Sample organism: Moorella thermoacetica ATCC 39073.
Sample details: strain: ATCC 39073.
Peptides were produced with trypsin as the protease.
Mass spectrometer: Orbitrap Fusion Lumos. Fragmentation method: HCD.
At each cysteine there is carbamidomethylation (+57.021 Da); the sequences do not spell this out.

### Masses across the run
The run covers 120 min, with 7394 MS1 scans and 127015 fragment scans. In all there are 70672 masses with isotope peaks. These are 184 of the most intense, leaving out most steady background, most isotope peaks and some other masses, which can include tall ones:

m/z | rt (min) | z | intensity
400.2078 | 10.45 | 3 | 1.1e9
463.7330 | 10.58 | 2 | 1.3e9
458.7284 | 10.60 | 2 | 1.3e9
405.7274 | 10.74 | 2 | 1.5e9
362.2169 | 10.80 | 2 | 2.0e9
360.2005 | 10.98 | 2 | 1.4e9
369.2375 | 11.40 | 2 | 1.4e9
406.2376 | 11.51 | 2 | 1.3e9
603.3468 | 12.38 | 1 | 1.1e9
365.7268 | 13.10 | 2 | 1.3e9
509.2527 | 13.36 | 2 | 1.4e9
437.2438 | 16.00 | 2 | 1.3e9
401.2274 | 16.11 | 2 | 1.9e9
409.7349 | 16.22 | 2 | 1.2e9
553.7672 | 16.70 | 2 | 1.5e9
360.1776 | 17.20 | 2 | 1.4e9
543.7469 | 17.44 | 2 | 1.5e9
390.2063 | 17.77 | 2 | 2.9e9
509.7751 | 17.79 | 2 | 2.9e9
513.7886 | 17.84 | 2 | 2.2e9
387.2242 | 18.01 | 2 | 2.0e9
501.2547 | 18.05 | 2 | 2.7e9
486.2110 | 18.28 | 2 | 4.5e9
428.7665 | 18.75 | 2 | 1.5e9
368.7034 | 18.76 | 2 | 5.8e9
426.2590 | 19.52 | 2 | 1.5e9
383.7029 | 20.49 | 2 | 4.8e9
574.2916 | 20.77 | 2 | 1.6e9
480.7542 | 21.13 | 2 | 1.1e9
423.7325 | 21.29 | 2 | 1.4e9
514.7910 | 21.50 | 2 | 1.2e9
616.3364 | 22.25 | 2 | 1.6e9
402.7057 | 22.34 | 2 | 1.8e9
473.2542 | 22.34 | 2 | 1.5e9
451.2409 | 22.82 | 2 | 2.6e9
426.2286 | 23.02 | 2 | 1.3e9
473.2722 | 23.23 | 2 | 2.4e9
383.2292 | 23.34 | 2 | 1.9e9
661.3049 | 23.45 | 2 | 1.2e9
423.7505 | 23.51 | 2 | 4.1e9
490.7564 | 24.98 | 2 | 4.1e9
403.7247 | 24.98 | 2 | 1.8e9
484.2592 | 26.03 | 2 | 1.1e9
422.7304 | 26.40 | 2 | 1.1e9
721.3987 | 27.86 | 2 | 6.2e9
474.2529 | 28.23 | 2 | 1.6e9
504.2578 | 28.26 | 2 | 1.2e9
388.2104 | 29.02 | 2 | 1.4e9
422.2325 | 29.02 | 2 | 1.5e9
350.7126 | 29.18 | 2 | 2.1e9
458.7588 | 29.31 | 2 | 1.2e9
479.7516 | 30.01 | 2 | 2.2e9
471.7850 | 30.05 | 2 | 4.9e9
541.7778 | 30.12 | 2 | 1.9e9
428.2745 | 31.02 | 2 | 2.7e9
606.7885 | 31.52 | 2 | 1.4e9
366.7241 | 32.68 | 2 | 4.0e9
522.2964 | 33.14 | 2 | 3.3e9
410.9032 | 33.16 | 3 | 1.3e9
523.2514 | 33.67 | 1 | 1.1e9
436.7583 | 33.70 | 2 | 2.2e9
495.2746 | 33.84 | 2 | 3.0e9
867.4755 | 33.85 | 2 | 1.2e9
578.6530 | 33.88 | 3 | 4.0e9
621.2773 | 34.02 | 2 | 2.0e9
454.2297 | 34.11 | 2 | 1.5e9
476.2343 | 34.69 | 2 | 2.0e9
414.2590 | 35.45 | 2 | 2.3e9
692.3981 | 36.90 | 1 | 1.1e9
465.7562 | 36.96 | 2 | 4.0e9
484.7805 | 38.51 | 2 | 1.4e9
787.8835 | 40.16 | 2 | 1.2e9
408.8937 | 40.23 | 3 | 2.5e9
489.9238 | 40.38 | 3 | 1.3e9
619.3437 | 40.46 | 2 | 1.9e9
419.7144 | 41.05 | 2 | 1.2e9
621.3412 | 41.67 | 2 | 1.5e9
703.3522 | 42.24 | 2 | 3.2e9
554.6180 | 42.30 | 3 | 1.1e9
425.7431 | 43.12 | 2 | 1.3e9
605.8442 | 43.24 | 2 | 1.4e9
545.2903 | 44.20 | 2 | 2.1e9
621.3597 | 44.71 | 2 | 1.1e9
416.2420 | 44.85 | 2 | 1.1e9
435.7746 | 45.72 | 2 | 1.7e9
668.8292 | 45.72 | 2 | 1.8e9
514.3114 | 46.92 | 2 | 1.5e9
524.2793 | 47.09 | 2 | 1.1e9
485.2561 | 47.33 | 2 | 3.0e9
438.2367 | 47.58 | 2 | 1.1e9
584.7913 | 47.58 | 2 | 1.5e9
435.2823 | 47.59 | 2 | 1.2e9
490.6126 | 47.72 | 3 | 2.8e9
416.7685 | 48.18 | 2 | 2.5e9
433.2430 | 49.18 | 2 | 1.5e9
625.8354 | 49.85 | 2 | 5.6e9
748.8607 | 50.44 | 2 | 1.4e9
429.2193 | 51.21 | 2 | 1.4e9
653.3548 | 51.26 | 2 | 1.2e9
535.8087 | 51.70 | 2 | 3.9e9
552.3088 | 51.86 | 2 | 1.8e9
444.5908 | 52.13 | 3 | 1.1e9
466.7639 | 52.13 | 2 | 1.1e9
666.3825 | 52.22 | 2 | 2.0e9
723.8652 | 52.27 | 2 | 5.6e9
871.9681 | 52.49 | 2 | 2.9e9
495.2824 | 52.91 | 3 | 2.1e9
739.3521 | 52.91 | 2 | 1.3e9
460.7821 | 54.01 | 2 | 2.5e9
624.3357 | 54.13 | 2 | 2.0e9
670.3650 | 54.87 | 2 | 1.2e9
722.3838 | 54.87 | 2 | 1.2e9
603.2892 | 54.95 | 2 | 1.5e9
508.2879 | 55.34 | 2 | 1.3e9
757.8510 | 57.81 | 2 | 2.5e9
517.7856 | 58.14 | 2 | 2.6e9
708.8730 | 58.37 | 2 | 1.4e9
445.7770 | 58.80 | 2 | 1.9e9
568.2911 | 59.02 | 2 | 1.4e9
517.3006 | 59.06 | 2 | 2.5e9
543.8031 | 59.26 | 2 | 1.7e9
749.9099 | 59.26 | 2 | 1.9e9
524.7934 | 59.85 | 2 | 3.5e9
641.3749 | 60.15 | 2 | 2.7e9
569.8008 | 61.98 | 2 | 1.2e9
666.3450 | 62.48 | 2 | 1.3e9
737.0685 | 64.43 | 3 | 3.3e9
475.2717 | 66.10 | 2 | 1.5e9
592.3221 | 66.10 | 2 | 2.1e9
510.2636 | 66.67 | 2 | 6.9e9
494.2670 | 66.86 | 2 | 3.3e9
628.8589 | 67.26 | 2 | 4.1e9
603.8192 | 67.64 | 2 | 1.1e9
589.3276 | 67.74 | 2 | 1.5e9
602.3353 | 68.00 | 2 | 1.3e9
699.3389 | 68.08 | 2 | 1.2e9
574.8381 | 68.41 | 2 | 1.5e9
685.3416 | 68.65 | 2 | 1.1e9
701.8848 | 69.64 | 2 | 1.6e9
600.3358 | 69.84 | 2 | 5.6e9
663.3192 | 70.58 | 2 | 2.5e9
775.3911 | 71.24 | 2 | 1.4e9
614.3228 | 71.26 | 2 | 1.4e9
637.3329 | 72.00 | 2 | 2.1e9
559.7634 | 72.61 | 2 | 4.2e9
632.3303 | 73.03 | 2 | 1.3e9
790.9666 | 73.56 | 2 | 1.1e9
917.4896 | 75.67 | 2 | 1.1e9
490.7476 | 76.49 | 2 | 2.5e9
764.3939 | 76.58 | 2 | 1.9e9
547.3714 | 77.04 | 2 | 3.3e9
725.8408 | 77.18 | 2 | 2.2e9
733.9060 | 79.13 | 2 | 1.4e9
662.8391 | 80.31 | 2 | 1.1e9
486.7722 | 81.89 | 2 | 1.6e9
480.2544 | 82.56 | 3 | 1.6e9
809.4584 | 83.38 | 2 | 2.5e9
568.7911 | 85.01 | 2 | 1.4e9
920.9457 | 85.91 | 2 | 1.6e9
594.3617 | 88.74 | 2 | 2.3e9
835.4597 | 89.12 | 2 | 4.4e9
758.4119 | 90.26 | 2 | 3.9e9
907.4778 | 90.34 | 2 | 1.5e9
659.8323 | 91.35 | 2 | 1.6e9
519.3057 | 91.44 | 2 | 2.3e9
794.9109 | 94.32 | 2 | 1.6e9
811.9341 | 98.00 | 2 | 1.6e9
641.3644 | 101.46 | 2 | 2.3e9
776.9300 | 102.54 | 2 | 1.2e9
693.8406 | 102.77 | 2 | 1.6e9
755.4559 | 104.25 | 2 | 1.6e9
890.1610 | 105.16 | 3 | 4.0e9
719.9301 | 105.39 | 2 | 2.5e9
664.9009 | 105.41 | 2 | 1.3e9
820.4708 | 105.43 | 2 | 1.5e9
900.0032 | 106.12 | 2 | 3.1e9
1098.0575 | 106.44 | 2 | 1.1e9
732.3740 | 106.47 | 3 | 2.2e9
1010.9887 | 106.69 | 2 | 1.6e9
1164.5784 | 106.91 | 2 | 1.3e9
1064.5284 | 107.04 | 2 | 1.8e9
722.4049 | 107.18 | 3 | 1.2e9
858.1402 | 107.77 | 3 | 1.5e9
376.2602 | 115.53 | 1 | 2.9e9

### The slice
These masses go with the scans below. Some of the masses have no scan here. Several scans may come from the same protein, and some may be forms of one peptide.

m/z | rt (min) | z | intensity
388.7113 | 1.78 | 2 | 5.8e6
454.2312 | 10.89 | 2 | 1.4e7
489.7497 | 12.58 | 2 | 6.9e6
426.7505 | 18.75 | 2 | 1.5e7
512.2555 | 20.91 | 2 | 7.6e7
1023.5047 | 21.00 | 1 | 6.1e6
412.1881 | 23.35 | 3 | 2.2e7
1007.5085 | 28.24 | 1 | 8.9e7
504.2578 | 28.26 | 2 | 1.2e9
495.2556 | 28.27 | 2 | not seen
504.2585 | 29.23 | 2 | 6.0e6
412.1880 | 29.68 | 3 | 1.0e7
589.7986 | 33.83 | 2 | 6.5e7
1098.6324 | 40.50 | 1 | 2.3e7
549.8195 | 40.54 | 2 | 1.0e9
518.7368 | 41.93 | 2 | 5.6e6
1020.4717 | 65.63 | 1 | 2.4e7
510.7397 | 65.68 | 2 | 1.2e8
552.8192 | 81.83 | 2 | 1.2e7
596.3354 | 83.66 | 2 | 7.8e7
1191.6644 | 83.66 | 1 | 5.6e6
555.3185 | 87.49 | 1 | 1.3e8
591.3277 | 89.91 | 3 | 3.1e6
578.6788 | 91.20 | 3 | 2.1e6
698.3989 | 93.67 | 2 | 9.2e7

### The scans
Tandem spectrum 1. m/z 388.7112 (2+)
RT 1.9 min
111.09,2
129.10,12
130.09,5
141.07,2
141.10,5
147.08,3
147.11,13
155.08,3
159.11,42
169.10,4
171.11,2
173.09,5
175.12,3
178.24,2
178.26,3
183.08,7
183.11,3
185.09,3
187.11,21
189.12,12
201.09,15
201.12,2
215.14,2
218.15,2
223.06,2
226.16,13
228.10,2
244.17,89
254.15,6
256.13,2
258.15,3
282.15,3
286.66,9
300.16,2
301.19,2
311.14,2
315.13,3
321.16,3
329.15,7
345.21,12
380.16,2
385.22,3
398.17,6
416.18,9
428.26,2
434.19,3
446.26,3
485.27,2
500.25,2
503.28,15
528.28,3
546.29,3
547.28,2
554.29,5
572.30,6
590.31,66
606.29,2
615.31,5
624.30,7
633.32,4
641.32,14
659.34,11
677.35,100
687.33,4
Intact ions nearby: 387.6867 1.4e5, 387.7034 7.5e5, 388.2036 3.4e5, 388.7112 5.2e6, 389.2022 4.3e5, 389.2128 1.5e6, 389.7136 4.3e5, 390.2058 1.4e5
Interpretation: VSSGTTPK
Confidence: 99%
Next best: none in contention
Source protein: Carbon starvation protein CstA (Moth_1963, Q2RH28)
Assigned peaks:
129.10  y1-H2O+
130.09  y1-NH3+
147.11  y1+
159.11  a2+
169.10  b2-H2O+
187.11  b2+
226.16  y2-H2O+
244.17  y2+
256.13  b3-H2O+
282.15  internal TTP-H2O
286.66  y6-H2O++
300.16  internal TTP
345.21  y3+
446.26  y4+
485.27  y5-H2O+
503.28  y5+
572.30  y6-H2O+
590.31  y6+
659.34  y7-H2O+
677.35  y7+

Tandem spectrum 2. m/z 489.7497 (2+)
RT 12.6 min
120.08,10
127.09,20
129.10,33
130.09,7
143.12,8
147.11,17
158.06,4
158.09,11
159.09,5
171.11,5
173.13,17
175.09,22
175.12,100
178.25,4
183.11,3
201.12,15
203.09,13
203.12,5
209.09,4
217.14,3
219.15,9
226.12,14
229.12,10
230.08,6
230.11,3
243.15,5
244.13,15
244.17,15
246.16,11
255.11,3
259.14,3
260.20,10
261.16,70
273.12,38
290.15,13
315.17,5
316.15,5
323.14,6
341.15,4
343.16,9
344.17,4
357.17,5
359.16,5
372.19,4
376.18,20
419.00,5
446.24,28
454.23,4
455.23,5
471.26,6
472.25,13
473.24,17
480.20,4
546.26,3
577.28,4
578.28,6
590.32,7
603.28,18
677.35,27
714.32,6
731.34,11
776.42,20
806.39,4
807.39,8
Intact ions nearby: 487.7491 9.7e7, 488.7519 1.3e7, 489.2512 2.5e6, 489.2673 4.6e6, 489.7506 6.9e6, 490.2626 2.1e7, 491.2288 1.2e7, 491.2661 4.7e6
Compared with scan 1, this peptide measures about 202.08 Da heavier. The peaks in common include that scan's y1+, y2+, y6+ and y7+.
Interpretation: AMVSSGTTPK
Confidence: 99%
Next best: none in contention
Source protein: Carbon starvation protein CstA (Moth_1963, Q2RH28)
Assigned peaks:
129.10  y1-H2O+
130.09  y1-NH3+
147.11  y1+
175.09  a2+
203.09  b2+
244.17  y2+
454.23  y9++
590.32  y6+
677.35  y7+
776.42  y8+

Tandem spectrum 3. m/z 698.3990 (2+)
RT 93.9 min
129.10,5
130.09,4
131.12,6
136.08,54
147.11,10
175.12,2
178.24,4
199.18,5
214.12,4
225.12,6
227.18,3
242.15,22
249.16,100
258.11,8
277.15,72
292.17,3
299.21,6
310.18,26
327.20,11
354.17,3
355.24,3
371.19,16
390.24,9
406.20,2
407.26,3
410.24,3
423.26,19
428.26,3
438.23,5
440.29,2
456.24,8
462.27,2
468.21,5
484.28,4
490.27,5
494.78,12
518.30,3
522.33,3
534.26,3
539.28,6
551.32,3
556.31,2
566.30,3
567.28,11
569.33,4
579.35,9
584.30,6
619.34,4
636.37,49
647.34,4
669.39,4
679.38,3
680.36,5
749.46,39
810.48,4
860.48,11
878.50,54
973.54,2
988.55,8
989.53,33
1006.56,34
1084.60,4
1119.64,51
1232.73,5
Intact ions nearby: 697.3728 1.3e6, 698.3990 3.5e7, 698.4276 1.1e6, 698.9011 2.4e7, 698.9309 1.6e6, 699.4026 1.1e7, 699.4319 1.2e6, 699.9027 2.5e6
Interpretation: YLLQEIGGVIYK
Confidence: 99%
Next best: none in contention
Source protein: Carbon starvation protein CstA (Moth_1963, Q2RH28)
Assigned peaks:
129.10  y1-H2O+
130.09  y1-NH3+
136.08  imm Y
147.11  y1+
199.18  internal LL-CO
214.12  internal GGV
227.18  internal LL
242.15  internal LQ
249.16  a2+
258.11  internal QE
277.15  b2+
292.17  y2-H2O+
310.18  y2+
327.20  internal IGGV
355.24  internal LLQ
371.19  internal LQE
390.24  b3+
423.26  y3+
484.28  internal LLQE
494.78  y9-H2O++
518.30  b4+
522.33  y4+
551.32  y10-H2O++
579.35  y5+
636.37  y6+
647.34  b5+
749.46  y7+
860.48  y8-H2O+
878.50  y8+
973.54  b9+
988.55  y9-H2O+
989.53  y9-NH3+
1006.56  y9+
1119.64  y10+
1232.73  y11+

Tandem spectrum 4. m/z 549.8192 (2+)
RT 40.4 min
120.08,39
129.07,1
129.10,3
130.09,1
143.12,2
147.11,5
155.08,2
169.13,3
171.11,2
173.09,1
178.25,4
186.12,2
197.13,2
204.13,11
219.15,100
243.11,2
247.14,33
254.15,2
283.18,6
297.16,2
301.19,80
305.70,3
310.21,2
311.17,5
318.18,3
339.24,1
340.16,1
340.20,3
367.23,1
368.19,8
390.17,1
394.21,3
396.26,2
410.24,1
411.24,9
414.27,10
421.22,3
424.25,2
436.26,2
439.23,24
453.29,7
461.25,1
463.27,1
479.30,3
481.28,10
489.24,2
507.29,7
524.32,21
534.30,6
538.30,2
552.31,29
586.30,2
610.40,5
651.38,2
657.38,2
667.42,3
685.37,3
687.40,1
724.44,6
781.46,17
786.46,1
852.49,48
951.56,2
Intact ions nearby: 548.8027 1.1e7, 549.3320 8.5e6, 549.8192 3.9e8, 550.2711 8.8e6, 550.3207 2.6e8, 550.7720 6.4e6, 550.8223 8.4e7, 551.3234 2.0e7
Interpretation: FVAGGGPVIPGK
Confidence: 99%
Next best: none in contention
Source protein: Carbon starvation protein CstA (Moth_1963, Q2RH28)
Assigned peaks:
120.08  imm F
129.07  internal AG
129.10  y1-H2O+
130.09  y1-NH3+
143.12  internal VA-CO
147.11  y1+
155.08  internal GP
169.13  internal PV-CO
171.11  internal VA
186.12  y2-H2O+
197.13  internal PV
204.13  y2+
219.15  a2+
243.11  internal AGGG
247.14  b2+
254.15  internal GPV
283.18  y3-H2O+
301.19  y3+
305.70  y6++
310.21  internal PVI
311.17  internal GGPV
318.18  b3+
367.23  internal GPVI
396.26  y4-H2O+
414.27  y4+
461.25  a6+
489.24  b6+
586.30  b7+
610.40  y6+
685.37  b8+
724.44  y8+
781.46  y9+
852.49  y10+
951.56  y11+

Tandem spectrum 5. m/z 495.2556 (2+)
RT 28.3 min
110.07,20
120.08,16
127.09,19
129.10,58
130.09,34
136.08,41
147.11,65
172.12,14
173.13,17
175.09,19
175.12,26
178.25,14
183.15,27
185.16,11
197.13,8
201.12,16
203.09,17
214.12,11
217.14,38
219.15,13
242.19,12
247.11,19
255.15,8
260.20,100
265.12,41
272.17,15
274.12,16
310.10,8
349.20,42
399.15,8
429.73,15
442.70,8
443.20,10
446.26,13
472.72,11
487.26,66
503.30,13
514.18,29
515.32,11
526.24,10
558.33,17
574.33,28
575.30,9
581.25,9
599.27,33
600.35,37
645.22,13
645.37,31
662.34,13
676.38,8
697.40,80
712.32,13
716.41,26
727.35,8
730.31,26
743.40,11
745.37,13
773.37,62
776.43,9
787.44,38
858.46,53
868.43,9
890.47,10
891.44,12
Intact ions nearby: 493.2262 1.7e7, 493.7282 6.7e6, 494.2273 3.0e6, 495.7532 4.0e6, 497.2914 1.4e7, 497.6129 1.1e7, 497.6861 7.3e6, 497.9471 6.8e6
Interpretation: MIT[-18.0106]SEADIK
Confidence: 85%
Next best: none in contention
Source protein: Carbon starvation protein CstA (Moth_1963, Q2RH28)
Assigned peaks:
129.10  y1-H2O+
130.09  y1-NH3+
147.11  y1+
217.14  a2+
242.19  y2-H2O+
260.20  y2+
429.73  y8++
446.26  y4+
526.24  b5-H2O+
575.30  y5+
662.34  y6+
730.31  b7+
745.37  y7+
858.46  y8+

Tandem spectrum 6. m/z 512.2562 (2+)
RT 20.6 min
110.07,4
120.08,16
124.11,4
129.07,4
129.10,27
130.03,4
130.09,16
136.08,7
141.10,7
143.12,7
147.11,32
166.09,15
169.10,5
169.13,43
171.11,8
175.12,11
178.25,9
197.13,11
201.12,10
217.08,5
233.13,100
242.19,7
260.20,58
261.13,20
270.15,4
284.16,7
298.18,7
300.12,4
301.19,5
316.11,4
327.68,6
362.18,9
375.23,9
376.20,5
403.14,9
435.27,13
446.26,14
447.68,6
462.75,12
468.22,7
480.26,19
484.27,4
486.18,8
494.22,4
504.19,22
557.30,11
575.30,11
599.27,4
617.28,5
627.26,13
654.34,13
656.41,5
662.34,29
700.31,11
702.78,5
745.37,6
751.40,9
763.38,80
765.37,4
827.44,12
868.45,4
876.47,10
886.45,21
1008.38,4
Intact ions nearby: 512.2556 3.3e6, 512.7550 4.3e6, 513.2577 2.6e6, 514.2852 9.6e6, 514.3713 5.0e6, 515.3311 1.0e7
Compared with scan 5, the neutral mass is about 34.00 Da heavier. Recurring here: that scan's y1+, y2+, y4+, y5+ and y6+.
Interpretation: M[+15.9949]ITSEADIK
Confidence: 99%
Next best: none in contention
Source protein: Carbon starvation protein CstA (Moth_1963, Q2RH28)
Assigned peaks:
129.10  y1-H2O+
130.09  y1-NH3+
147.11  y1+
197.13  b2-CH4SO+
217.08  internal SE
233.13  a2+
242.19  y2-H2O+
260.20  y2+
261.13  b2+
298.18  b3-CH4SO+
316.11  internal EAD
362.18  b3+
375.23  y3+
446.26  y4+
480.26  precursor-CH4SO++
557.30  y5-H2O+
575.30  y5+
662.34  y6+
700.31  b7-CH4SO+
745.37  y7-H2O+
763.38  y7+
876.47  y8+

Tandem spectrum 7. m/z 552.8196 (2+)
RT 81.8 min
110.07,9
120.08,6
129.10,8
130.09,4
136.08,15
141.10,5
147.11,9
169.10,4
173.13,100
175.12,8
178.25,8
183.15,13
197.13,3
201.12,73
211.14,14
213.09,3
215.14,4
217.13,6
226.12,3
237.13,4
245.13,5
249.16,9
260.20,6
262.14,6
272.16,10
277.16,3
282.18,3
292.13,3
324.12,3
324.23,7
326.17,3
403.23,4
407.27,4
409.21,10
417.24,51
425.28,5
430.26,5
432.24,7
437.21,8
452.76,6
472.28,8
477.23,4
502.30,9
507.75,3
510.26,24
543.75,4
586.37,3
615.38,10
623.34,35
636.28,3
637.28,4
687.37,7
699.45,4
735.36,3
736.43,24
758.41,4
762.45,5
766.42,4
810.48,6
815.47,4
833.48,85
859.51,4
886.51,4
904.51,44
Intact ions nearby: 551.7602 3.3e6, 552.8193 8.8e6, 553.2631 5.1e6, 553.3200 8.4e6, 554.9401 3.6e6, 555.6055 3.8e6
Interpretation: SLAPLLTFDK
Confidence: 99%
Next best: none in contention
Source protein: Carbon starvation protein CstA (Moth_1963, Q2RH28)
Assigned peaks:
120.08  imm F
129.10  y1-H2O+
130.09  y1-NH3+
141.10  internal AP-CO
147.11  y1+
169.10  internal AP
173.13  a2+
183.15  internal PL-CO
197.13  internal LT-H2O
201.12  b2+
211.14  internal PL
215.14  internal LT
262.14  y2+
272.16  b3+
282.18  internal LAP
324.23  internal PLL
409.21  y3+
417.24  y7++
425.28  internal PLLT
452.76  y8++
477.23  internal LTFD
510.26  y4+
623.34  y5+
687.37  internal PLLTFD
736.43  y6+
815.47  y7-H2O+
833.48  y7+
886.51  y8-H2O+
904.51  y8+

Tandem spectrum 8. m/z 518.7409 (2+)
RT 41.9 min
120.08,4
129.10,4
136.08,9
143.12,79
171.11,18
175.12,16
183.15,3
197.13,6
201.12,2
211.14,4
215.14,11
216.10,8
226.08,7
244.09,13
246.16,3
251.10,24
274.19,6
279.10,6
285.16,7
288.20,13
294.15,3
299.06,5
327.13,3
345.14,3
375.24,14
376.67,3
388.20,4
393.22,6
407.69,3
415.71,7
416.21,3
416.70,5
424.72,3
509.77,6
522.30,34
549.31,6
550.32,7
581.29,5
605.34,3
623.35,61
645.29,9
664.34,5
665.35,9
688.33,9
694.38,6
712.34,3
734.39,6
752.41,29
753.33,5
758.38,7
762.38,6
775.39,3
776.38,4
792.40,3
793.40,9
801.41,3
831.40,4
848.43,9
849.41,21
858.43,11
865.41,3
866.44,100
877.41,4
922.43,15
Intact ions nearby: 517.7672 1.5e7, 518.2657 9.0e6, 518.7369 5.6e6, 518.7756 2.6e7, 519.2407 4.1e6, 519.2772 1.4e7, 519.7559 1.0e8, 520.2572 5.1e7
Interpretation: DYLSTYM[+15.9949]K
Confidence: 85%
Next best: none in contention
Source protein: Carbon starvation protein CstA (Moth_1963, Q2RH28)
Assigned peaks:
129.10  y1-H2O+
136.08  imm Y
251.10  a2+
279.10  b2+
294.15  y2+
581.29  y5-CH4SO+
645.29  y5+
694.38  y6-CH4SO+
758.38  y6+
Likely interfering peptide: GINETFTVR (2+, m/z 518.78): b2+ 171.11, y1+ 175.12, y2+ 274.19, b3+ 285.16, y3+ 375.24, y4+ 522.30, y5+ 623.35, y7+ 866.44

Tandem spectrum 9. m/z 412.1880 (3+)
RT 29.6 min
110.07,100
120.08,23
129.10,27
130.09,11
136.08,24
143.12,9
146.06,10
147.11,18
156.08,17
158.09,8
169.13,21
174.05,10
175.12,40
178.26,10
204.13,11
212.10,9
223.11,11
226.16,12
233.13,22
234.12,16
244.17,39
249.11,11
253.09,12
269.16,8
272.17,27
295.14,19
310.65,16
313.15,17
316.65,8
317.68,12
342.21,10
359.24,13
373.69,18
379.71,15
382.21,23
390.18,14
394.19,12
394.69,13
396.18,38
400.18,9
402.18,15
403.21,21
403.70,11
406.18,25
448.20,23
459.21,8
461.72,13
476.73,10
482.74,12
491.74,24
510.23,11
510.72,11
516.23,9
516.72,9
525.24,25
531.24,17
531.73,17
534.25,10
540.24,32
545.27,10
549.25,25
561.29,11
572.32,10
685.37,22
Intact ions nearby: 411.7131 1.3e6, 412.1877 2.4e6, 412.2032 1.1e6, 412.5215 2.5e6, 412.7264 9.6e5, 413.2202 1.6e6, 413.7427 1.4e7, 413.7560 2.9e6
Interpretation: none found

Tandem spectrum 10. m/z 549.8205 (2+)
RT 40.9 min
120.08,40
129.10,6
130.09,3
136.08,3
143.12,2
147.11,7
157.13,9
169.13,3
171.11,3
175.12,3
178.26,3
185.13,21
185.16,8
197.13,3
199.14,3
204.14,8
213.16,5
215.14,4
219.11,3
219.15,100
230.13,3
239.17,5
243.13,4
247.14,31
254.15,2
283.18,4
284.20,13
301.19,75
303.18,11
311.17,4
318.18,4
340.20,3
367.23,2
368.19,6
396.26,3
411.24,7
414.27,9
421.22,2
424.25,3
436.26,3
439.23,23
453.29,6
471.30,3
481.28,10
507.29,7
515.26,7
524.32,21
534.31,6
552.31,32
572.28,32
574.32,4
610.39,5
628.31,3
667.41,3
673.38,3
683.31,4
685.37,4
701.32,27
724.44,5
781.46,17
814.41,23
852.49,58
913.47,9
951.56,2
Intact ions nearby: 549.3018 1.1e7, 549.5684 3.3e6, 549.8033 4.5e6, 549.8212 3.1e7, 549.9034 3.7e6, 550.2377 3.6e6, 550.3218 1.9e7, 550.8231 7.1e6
The same precursor as scan 4 and at about the same time. Shared peaks include that scan's y2+, y3+, y4+, y6+, y8+, y9+, y10+ and y11+.
Interpretation: FVAGGGPVIPGK
Confidence: 99%
Next best: none in contention
Source protein: Carbon starvation protein CstA (Moth_1963, Q2RH28)
Assigned peaks:
120.08  imm F
129.10  y1-H2O+
130.09  y1-NH3+
143.12  internal VA-CO
147.11  y1+
169.13  internal PV-CO
171.11  internal VA
185.16  internal VI-CO
197.13  internal PV
204.14  y2+
213.16  internal VI
219.15  a2+
247.14  b2+
254.15  internal GPV
283.18  y3-H2O+
301.19  y3+
311.17  internal GGPV
318.18  b3+
367.23  internal GPVI
396.26  y4-H2O+
414.27  y4+
610.39  y6+
685.37  b8+
724.44  y8+
781.46  y9+
852.49  y10+
951.56  y11+
Likely interfering peptide: LAVLEGPDAGR (2+, m/z 549.30): y1+ 175.12, b2+ 185.13, b3+ 284.20, y3+ 303.18, y5+ 515.26, y6+ 572.28, y7+ 701.32, y8+ 814.41, y9+ 913.47

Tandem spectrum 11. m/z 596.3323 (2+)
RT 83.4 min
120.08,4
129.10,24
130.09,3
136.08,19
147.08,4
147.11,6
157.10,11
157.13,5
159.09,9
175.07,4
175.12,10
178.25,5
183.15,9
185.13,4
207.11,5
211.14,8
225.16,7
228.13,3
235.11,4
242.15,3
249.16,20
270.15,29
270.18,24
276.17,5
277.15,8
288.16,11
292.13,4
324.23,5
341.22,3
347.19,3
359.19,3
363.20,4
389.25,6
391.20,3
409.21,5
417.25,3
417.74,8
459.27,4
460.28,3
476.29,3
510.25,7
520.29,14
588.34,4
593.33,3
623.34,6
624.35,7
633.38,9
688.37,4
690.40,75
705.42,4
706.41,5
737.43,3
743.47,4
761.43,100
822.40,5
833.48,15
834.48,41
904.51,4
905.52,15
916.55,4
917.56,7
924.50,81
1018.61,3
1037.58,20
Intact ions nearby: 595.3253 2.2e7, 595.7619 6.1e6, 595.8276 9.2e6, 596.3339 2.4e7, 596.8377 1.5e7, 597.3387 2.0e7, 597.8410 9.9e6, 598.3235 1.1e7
Against scan 7, the neutral mass is about 87.03 Da heavier. The peaks in common include scan 7's y1+, y3+, y4+, y5+, y7+, y7++ and y8+. Shifted by that mass: that scan's b2+ to 288.16 (b3+ here), b3+ to 359.19 (b4+ here).
Interpretation: SSLAPLLTFDK
Confidence: 90%
Next best: none in contention
Source protein: Carbon starvation protein CstA (Moth_1963, Q2RH28)
Assigned peaks:
120.08  imm F
129.10  y1-H2O+
130.09  y1-NH3+
147.08  a2+
147.11  y1+
175.07  b2+
270.15  b3-H2O+
288.16  b3+
359.19  b4+
391.20  y3-H2O+
409.21  y3+
417.25  y7++
510.25  y4+
623.34  y5+
833.48  y7+
904.51  y8+

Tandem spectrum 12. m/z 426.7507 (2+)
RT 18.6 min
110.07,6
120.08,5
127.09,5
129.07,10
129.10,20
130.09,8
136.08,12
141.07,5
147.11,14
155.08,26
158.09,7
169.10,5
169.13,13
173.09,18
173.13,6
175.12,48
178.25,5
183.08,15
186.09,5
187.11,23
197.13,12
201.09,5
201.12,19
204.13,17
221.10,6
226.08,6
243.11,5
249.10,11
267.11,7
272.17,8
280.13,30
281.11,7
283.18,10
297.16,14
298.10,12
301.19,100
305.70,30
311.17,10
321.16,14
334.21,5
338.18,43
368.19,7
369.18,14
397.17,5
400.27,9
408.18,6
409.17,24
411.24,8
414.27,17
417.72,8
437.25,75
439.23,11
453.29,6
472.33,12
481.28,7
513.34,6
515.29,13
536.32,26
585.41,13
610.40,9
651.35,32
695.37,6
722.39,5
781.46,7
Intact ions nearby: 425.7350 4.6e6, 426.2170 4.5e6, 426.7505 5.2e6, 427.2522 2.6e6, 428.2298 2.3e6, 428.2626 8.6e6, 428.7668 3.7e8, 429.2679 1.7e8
Against scan 4, the neutral mass is about 246.14 Da lighter. The peaks in common include that scan's y1+, y2+, y3+, y4+, y6+, y6++ and y9+. Shifted by that mass: scan 4's b6+ to 243.11 (b4+ here), b8+ to 439.23 (b6+ here).
Interpretation: AGGGPVIPGK
Confidence: 99%
Next best: none in contention
Source protein: Carbon starvation protein CstA (Moth_1963, Q2RH28)
Assigned peaks:
129.07  b2+
129.10  y1-H2O+
130.09  y1-NH3+
147.11  y1+
158.09  a3+
186.09  b3+
187.11  y2-NH3+
204.13  y2+
243.11  b4+
283.18  y3-H2O+
301.19  y3+
305.70  y6++
311.17  internal GGPV
334.21  y7++
411.24  a6+
414.27  y4+
439.23  b6+
513.34  y5+
610.40  y6+
781.46  y9+

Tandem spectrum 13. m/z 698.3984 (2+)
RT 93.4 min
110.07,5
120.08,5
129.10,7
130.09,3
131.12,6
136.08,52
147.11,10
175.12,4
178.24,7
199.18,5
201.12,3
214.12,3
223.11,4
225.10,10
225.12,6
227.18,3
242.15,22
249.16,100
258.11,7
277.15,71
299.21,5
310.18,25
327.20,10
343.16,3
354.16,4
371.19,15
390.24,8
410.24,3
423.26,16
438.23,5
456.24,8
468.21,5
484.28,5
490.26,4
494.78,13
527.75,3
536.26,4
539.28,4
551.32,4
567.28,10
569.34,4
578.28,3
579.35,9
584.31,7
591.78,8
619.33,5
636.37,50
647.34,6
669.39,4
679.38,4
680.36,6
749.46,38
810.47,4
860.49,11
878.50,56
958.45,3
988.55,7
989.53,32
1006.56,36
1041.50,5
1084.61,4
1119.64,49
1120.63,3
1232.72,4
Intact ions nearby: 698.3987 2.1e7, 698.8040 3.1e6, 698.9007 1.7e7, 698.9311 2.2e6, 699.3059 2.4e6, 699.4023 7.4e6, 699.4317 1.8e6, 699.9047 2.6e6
Same precursor as scan 3. The peaks in common include scan 3's y3+, y5+, y6+, y7+, y8+, y9+, y10+ and y11+.
Interpretation: YLLQEIGGVIYK
Confidence: 99%
Next best: none in contention
Source protein: Carbon starvation protein CstA (Moth_1963, Q2RH28)
Assigned peaks:
129.10  y1-H2O+
130.09  y1-NH3+
136.08  imm Y
147.11  y1+
199.18  internal LL-CO
214.12  internal GGV
227.18  internal LL
242.15  internal LQ
249.16  a2+
258.11  internal QE
277.15  b2+
310.18  y2+
327.20  internal IGGV
371.19  internal LQE
390.24  b3+
423.26  y3+
484.28  internal LLQE
494.78  y9-H2O++
551.32  y10-H2O++
579.35  y5+
636.37  y6+
647.34  b5+
749.46  y7+
860.49  y8-H2O+
878.50  y8+
988.55  y9-H2O+
989.53  y9-NH3+
1006.56  y9+
1119.64  y10+
1232.72  y11+

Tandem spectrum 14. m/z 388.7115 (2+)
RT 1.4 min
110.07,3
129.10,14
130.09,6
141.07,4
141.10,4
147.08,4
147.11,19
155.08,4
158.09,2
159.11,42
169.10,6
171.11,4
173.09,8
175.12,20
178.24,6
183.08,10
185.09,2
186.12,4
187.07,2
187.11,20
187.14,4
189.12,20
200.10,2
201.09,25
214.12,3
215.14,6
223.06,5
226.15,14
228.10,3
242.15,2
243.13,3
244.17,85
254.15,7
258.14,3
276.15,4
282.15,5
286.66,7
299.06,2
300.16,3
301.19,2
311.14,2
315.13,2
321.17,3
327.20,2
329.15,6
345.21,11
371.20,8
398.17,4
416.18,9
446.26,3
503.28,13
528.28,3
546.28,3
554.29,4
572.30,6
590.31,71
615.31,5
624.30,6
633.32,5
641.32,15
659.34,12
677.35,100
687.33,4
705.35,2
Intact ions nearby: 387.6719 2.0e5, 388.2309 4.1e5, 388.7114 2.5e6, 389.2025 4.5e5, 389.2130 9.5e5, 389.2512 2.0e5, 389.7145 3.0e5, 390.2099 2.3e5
Same precursor as scan 1 and at about the same time. Shared peaks include that scan's b2+, y1+, y2+, y3+, y4+, y5+, y6+ and y7+.
Interpretation: VSSGTTPK
Confidence: 99%
Next best: none in contention
Source protein: Carbon starvation protein CstA (Moth_1963, Q2RH28)
Assigned peaks:
129.10  y1-H2O+
130.09  y1-NH3+
147.11  y1+
159.11  a2+
169.10  b2-H2O+
187.11  b2+
226.15  y2-H2O+
244.17  y2+
282.15  internal TTP-H2O
286.66  y6-H2O++
300.16  internal TTP
327.20  y3-H2O+
345.21  y3+
446.26  y4+
503.28  y5+
572.30  y6-H2O+
590.31  y6+
659.34  y7-H2O+
677.35  y7+

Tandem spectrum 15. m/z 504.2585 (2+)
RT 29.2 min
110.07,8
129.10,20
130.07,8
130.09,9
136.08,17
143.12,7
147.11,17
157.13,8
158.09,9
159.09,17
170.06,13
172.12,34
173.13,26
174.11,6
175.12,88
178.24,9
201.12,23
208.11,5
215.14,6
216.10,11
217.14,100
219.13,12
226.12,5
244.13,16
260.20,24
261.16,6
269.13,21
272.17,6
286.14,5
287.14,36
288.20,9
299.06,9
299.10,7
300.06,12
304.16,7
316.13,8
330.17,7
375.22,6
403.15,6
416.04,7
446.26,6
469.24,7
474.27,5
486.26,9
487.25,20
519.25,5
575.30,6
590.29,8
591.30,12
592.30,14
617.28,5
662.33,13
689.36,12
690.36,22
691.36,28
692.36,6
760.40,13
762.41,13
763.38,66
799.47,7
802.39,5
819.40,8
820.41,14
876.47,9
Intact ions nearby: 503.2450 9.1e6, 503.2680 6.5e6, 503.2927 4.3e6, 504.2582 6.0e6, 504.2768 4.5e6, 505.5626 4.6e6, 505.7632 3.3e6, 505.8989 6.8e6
Relative to scan 6, this peptide measures about 16.00 Da lighter. Shared peaks include that scan's y1+, y2+, y3+, y4+, y5+, y6+, y7+ and y8+.
Interpretation: MITSEADIK
Confidence: 99%
Next best: none in contention
Source protein: Carbon starvation protein CstA (Moth_1963, Q2RH28)
Assigned peaks:
129.10  y1-H2O+
130.09  y1-NH3+
147.11  y1+
217.14  a2+
260.20  y2+
375.22  y3+
403.15  internal SEAD
446.26  y4+
575.30  y5+
662.33  y6+
763.38  y7+
876.47  y8+

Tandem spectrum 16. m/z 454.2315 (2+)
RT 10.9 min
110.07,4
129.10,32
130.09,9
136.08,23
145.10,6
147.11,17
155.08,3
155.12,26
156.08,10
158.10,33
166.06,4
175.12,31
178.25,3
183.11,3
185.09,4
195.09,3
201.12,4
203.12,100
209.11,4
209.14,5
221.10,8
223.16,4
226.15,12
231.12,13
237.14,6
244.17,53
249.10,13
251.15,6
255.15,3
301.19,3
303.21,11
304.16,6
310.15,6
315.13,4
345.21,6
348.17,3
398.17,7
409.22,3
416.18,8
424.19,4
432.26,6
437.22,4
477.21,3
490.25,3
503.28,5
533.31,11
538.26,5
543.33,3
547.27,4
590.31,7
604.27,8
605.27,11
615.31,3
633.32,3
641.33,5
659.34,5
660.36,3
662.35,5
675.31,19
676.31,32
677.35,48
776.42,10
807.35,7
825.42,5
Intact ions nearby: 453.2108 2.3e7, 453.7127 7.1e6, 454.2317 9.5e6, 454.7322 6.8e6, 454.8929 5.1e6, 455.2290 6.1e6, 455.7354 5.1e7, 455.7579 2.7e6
Compared with scan 2, this peptide measures about 71.04 Da lighter. Recurring here: scan 2's y1+, y2+, y6+, y7+ and y8+.
Interpretation: MVSSGTTPK
Confidence: 99%
Next best: none in contention
Source protein: Carbon starvation protein CstA (Moth_1963, Q2RH28)
Assigned peaks:
129.10  y1-H2O+
130.09  y1-NH3+
147.11  y1+
203.12  a2+
226.15  y2-H2O+
231.12  b2+
244.17  y2+
345.21  y3+
503.28  y5+
590.31  y6+
659.34  y7-H2O+
677.35  y7+
776.42  y8+

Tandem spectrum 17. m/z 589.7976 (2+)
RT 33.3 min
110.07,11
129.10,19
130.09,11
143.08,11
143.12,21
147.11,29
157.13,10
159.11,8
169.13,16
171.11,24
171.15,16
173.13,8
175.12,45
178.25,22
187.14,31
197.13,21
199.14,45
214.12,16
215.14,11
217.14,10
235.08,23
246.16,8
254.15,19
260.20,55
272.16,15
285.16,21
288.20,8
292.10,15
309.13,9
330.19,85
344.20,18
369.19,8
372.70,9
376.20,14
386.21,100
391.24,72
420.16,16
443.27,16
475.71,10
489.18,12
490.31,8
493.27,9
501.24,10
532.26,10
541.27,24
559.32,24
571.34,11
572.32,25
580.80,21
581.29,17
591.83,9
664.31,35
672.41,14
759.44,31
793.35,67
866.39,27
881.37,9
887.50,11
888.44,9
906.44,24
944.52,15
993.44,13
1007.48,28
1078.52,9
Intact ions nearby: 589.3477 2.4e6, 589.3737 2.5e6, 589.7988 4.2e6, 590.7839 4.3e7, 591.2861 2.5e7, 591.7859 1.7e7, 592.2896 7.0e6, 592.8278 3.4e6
Interpretation: HD[-18.0106]GQSLAEIAR
Confidence: 90%
Next best: none in contention
Source protein: Carbon starvation protein CstA (Moth_1963, Q2RH28)
Assigned peaks:
110.07  imm H
175.12  y1+
235.08  b2+
246.16  y2+
292.10  b3+
420.16  b4+
489.18  b5-H2O+
559.32  y5+
580.80  precursor-H2O++
581.29  precursor-NH3++
672.41  y6+
759.44  y7+
887.50  y8+
944.52  y9+
Likely interfering peptide: VATIEYDPNR (2+, m/z 589.30): b2+ 171.11, b3+ 272.16, y3+ 386.21, y4+ 501.24, y5+ 664.31, y6+ 793.35, y7+ 906.44, y8+ 1007.48, y9+ 1078.52

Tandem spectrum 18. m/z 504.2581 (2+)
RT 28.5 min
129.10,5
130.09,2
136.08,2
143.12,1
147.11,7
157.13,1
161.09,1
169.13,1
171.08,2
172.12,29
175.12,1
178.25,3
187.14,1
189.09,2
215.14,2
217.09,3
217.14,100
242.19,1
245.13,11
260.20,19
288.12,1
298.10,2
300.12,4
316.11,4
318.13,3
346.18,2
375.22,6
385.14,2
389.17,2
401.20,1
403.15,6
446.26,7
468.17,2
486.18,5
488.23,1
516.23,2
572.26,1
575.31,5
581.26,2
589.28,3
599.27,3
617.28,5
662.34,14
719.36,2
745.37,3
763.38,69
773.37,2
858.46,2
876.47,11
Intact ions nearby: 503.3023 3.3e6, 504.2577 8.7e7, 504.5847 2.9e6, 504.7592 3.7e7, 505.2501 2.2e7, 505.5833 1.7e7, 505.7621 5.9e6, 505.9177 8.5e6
Same precursor as scan 15. Shared peaks include scan 15's y1+, y2+, y3+, y4+, y5+, y6+, y7+ and y8+.
Interpretation: MITSEADIK
Confidence: 99%
Next best: none in contention
Source protein: Carbon starvation protein CstA (Moth_1963, Q2RH28)
Assigned peaks:
129.10  y1-H2O+
130.09  y1-NH3+
147.11  y1+
161.09  internal TS-CO
171.08  internal TS-H2O
187.14  internal IT-CO
189.09  internal TS
215.14  internal IT
217.14  a2+
242.19  y2-H2O+
245.13  b2+
260.20  y2+
288.12  internal SEA
298.10  internal EAD-H2O
300.12  internal TSE-H2O
316.11  internal EAD
318.13  internal TSE
346.18  b3+
375.22  y3+
389.17  internal TSEA
403.15  internal SEAD
446.26  y4+
575.31  y5+
662.34  y6+
745.37  y7-H2O+
763.38  y7+
858.46  y8-H2O+
876.47  y8+

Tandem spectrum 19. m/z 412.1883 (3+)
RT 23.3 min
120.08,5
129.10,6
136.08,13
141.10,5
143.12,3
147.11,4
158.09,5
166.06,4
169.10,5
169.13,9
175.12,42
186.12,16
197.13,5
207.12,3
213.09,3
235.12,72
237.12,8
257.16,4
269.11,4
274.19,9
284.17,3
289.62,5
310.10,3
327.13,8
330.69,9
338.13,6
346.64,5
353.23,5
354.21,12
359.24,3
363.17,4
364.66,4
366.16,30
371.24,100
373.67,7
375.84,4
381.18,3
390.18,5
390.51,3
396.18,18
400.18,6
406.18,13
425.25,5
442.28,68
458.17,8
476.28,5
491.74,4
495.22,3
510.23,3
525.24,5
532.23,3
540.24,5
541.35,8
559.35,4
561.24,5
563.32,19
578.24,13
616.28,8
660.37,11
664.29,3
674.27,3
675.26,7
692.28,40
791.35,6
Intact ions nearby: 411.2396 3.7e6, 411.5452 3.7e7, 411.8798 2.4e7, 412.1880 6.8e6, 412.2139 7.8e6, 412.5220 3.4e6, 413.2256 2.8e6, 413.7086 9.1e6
Interpretation: unidentified

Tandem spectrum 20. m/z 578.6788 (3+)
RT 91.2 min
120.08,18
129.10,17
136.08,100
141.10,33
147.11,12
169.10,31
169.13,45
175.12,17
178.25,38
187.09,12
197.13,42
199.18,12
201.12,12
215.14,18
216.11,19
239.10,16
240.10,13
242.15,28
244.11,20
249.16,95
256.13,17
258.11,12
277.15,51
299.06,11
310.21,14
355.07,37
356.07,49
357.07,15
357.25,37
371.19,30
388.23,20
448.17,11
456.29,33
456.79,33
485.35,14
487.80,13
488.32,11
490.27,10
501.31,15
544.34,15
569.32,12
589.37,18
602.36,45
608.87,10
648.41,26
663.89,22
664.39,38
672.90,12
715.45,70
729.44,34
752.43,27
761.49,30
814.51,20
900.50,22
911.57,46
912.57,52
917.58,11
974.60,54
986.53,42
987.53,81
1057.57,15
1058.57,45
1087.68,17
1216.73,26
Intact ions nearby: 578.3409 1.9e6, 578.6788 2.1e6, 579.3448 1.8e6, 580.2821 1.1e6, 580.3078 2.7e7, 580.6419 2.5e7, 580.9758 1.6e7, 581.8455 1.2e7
Compared with scan 3, the neutral mass is about 338.23 Da heavier. Recurring here: scan 3's b2+ and y1+. Shifted by that mass: that scan's y2+ to 648.41 (y5+ here), y3+ to 761.49 (y6+ here), y5+ to 917.58 (y8+ here), y6+ to 974.60 (y9+ here), y7+ to 1087.68 (y10+ here).
Interpretation: YLLQEIGGVIYKPLK
Confidence: 99%
Next best: none in contention
Source protein: Carbon starvation protein CstA (Moth_1963, Q2RH28)
Assigned peaks:
129.10  y1-H2O+
136.08  imm Y
147.11  y1+
249.16  a2+
277.15  b2+
357.25  y3+
371.19  internal LQE
485.35  y4+
487.80  y9++
544.34  y10++
608.87  y11++
648.41  y5+
663.89  y12-H2O++
664.39  y12-NH3++
672.90  y12++
729.44  y13++
761.49  y6+
917.58  y8+
974.60  y9+
1087.68  y10+
1216.73  y11+
Likely interfering peptide: GWPVLTIVGGR (2+, m/z 577.84): y1+ 175.12, b2+ 244.11, y4+ 388.23, y5+ 501.31, y6+ 602.36, y7+ 715.45, y8+ 814.51, y9+ 911.57

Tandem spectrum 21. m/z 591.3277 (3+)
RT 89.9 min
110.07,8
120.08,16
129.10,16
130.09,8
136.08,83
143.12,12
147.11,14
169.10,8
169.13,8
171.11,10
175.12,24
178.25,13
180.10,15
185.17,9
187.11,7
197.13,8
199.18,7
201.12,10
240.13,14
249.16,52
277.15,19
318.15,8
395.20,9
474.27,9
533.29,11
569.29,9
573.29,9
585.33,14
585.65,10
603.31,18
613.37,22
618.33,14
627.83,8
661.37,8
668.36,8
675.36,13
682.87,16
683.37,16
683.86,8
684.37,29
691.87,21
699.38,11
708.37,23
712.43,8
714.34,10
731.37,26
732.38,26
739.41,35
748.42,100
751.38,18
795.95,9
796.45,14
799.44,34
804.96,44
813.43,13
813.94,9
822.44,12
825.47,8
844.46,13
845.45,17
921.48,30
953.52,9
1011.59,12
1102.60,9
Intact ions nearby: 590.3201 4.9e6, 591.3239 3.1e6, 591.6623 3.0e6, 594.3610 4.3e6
Interpretation: YLLQEIGGVIYKPLK with a calcium ion in place of two protons (+37.947 Da); the site is not settled
Confidence: 35%
Next best: none in contention
Source protein: Carbon starvation protein CstA (Moth_1963, Q2RH28), if the peptide is right
Assigned peaks:
129.10  y1-H2O+
130.09  y1-NH3+
136.08  imm Y
143.12  internal IG-CO
147.11  y1+
171.11  internal IG
249.16  a2+
277.15  b2+
585.33  precursor-H2O+++
585.65  precursor-NH3+++
627.83  y11++
682.87  y12-H2O++
683.37  y12-H2O++ M+1
691.87  y12++
708.37  b12++
739.41  y13-H2O++
748.42  y13++
795.95  y14-H2O++
796.45  y14-NH3++
804.96  y14++
813.43  b14++

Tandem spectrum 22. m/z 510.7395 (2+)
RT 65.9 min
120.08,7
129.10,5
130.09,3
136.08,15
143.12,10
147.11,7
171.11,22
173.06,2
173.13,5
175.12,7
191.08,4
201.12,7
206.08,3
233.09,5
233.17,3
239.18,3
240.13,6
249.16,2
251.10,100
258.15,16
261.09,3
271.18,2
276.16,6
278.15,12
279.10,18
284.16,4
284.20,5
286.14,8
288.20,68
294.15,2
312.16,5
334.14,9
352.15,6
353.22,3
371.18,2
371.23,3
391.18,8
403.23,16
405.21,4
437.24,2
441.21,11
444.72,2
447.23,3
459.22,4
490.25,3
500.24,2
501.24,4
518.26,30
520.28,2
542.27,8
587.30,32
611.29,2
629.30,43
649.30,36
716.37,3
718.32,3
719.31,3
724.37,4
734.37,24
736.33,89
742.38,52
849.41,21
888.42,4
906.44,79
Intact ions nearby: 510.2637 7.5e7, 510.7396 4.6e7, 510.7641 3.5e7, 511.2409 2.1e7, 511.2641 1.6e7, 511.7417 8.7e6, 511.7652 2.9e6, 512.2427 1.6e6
Compared with scan 8, this peptide measures about 16.00 Da lighter. The peaks in common include scan 8's b2+. Moved by the same mass: that scan's y5+ to 629.30, y6+ to 742.38.
Interpretation: DYLSTYMK
Confidence: 99%
Next best: none in contention
Source protein: Carbon starvation protein CstA (Moth_1963, Q2RH28)
Assigned peaks:
129.10  y1-H2O+
130.09  y1-NH3+
136.08  imm Y
147.11  y1+
251.10  a2+
261.09  b2-H2O+
278.15  y2+
279.10  b2+
334.14  internal STY-H2O
352.15  internal STY
441.21  y3+
444.72  y7-NH3++
542.27  y4+
611.29  y5-H2O+
629.30  y5+
724.37  y6-H2O+
742.38  y6+
888.42  y7-NH3+
Likely interfering peptide: IGLSMDDLR (2+, m/z 510.26): b2+ 171.11, y1+ 175.12, b3+ 284.20, y2+ 288.20, b4+ 371.23, y3+ 403.23, y4+ 518.26, y5+ 649.30, y6+ 736.33, y7+ 849.41, y8+ 906.44

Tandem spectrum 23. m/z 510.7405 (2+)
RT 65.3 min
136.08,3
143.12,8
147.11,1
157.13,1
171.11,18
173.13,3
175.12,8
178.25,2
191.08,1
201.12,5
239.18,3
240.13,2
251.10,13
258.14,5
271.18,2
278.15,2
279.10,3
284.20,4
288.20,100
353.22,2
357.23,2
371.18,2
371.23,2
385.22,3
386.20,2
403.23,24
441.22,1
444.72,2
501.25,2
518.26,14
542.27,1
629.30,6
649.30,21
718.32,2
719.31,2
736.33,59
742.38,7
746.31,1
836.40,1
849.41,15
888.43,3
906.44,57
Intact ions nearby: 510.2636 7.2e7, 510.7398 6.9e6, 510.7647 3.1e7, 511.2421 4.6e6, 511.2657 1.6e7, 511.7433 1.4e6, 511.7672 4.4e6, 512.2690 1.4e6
Same precursor as scan 22. The peaks in common include scan 22's b2+, y1+, y2+, y3+, y4+, y5+ and y6+.
Interpretation: DYLSTYMK
Confidence: 90%
Next best: none in contention
Source protein: Carbon starvation protein CstA (Moth_1963, Q2RH28)
Assigned peaks:
136.08  imm Y
147.11  y1+
251.10  a2+
278.15  y2+
279.10  b2+
441.22  y3+
444.72  y7-NH3++
542.27  y4+
629.30  y5+
742.38  y6+
888.43  y7-NH3+
Likely interfering peptide: IGLSMDDLR (2+, m/z 510.26): b2+ 171.11, y1+ 175.12, b3+ 284.20, y2+ 288.20, b4+ 371.23, y3+ 403.23, y4+ 518.26, y5+ 649.30, y6+ 736.33, y7+ 849.41, y8+ 906.44

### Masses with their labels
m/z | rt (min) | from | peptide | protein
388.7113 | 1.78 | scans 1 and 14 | VSSGTTPK | Carbon starvation protein CstA (Q2RH28)
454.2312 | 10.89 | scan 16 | MVSSGTTPK | Carbon starvation protein CstA (Q2RH28)
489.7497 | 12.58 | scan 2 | AMVSSGTTPK | Carbon starvation protein CstA (Q2RH28)
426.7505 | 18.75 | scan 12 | AGGGPVIPGK | Carbon starvation protein CstA (Q2RH28)
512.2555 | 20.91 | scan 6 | M[+15.9949]ITSEADIK | Carbon starvation protein CstA (Q2RH28)
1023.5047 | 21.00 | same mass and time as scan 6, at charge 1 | M[+15.9949]ITSEADIK | Carbon starvation protein CstA (Q2RH28)
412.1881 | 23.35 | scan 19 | no label | -
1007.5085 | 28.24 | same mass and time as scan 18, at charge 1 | MITSEADIK | Carbon starvation protein CstA (Q2RH28)
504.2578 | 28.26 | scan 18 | MITSEADIK | Carbon starvation protein CstA (Q2RH28)
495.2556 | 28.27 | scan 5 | MIT[-18.0106]SEADIK | Carbon starvation protein CstA (Q2RH28)
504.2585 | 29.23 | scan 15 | MITSEADIK | Carbon starvation protein CstA (Q2RH28)
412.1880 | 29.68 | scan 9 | no label | -
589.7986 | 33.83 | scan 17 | HD[-18.0106]GQSLAEIAR | Carbon starvation protein CstA (Q2RH28)
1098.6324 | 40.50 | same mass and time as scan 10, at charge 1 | FVAGGGPVIPGK | Carbon starvation protein CstA (Q2RH28)
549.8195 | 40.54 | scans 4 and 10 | FVAGGGPVIPGK | Carbon starvation protein CstA (Q2RH28)
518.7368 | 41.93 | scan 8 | DYLSTYM[+15.9949]K | Carbon starvation protein CstA (Q2RH28)
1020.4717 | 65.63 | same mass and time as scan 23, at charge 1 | DYLSTYMK | Carbon starvation protein CstA (Q2RH28)
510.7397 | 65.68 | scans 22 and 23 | DYLSTYMK | Carbon starvation protein CstA (Q2RH28)
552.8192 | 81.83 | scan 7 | SLAPLLTFDK | Carbon starvation protein CstA (Q2RH28)
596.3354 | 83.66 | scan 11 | SSLAPLLTFDK | Carbon starvation protein CstA (Q2RH28)
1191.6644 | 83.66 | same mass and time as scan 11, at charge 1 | SSLAPLLTFDK | Carbon starvation protein CstA (Q2RH28)
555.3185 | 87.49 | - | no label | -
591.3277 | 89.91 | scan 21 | YLLQEIGGVIYKPLK with a calcium ion in place of two protons (+37.947 Da) (unlocalised) (only a guess) | Carbon starvation protein CstA (Q2RH28), if the peptide is right
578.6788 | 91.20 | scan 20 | YLLQEIGGVIYKPLK | Carbon starvation protein CstA (Q2RH28)
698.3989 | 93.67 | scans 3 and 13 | YLLQEIGGVIYK | Carbon starvation protein CstA (Q2RH28)

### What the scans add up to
- Scans 1, 2, 3, 4, 5, 6, 7, 8, 10, 11, 12, 13, 14, 15, 16, 17, 18, 20, 22 and 23: 12 peptides of Carbon starvation protein CstA (Moth_1963, Q2RH28). These scans cover residues 111-121, 211-221, 248-255, 281-292, 311-329 and 445-459 of its 606 residues. Scan 21 may belong here too.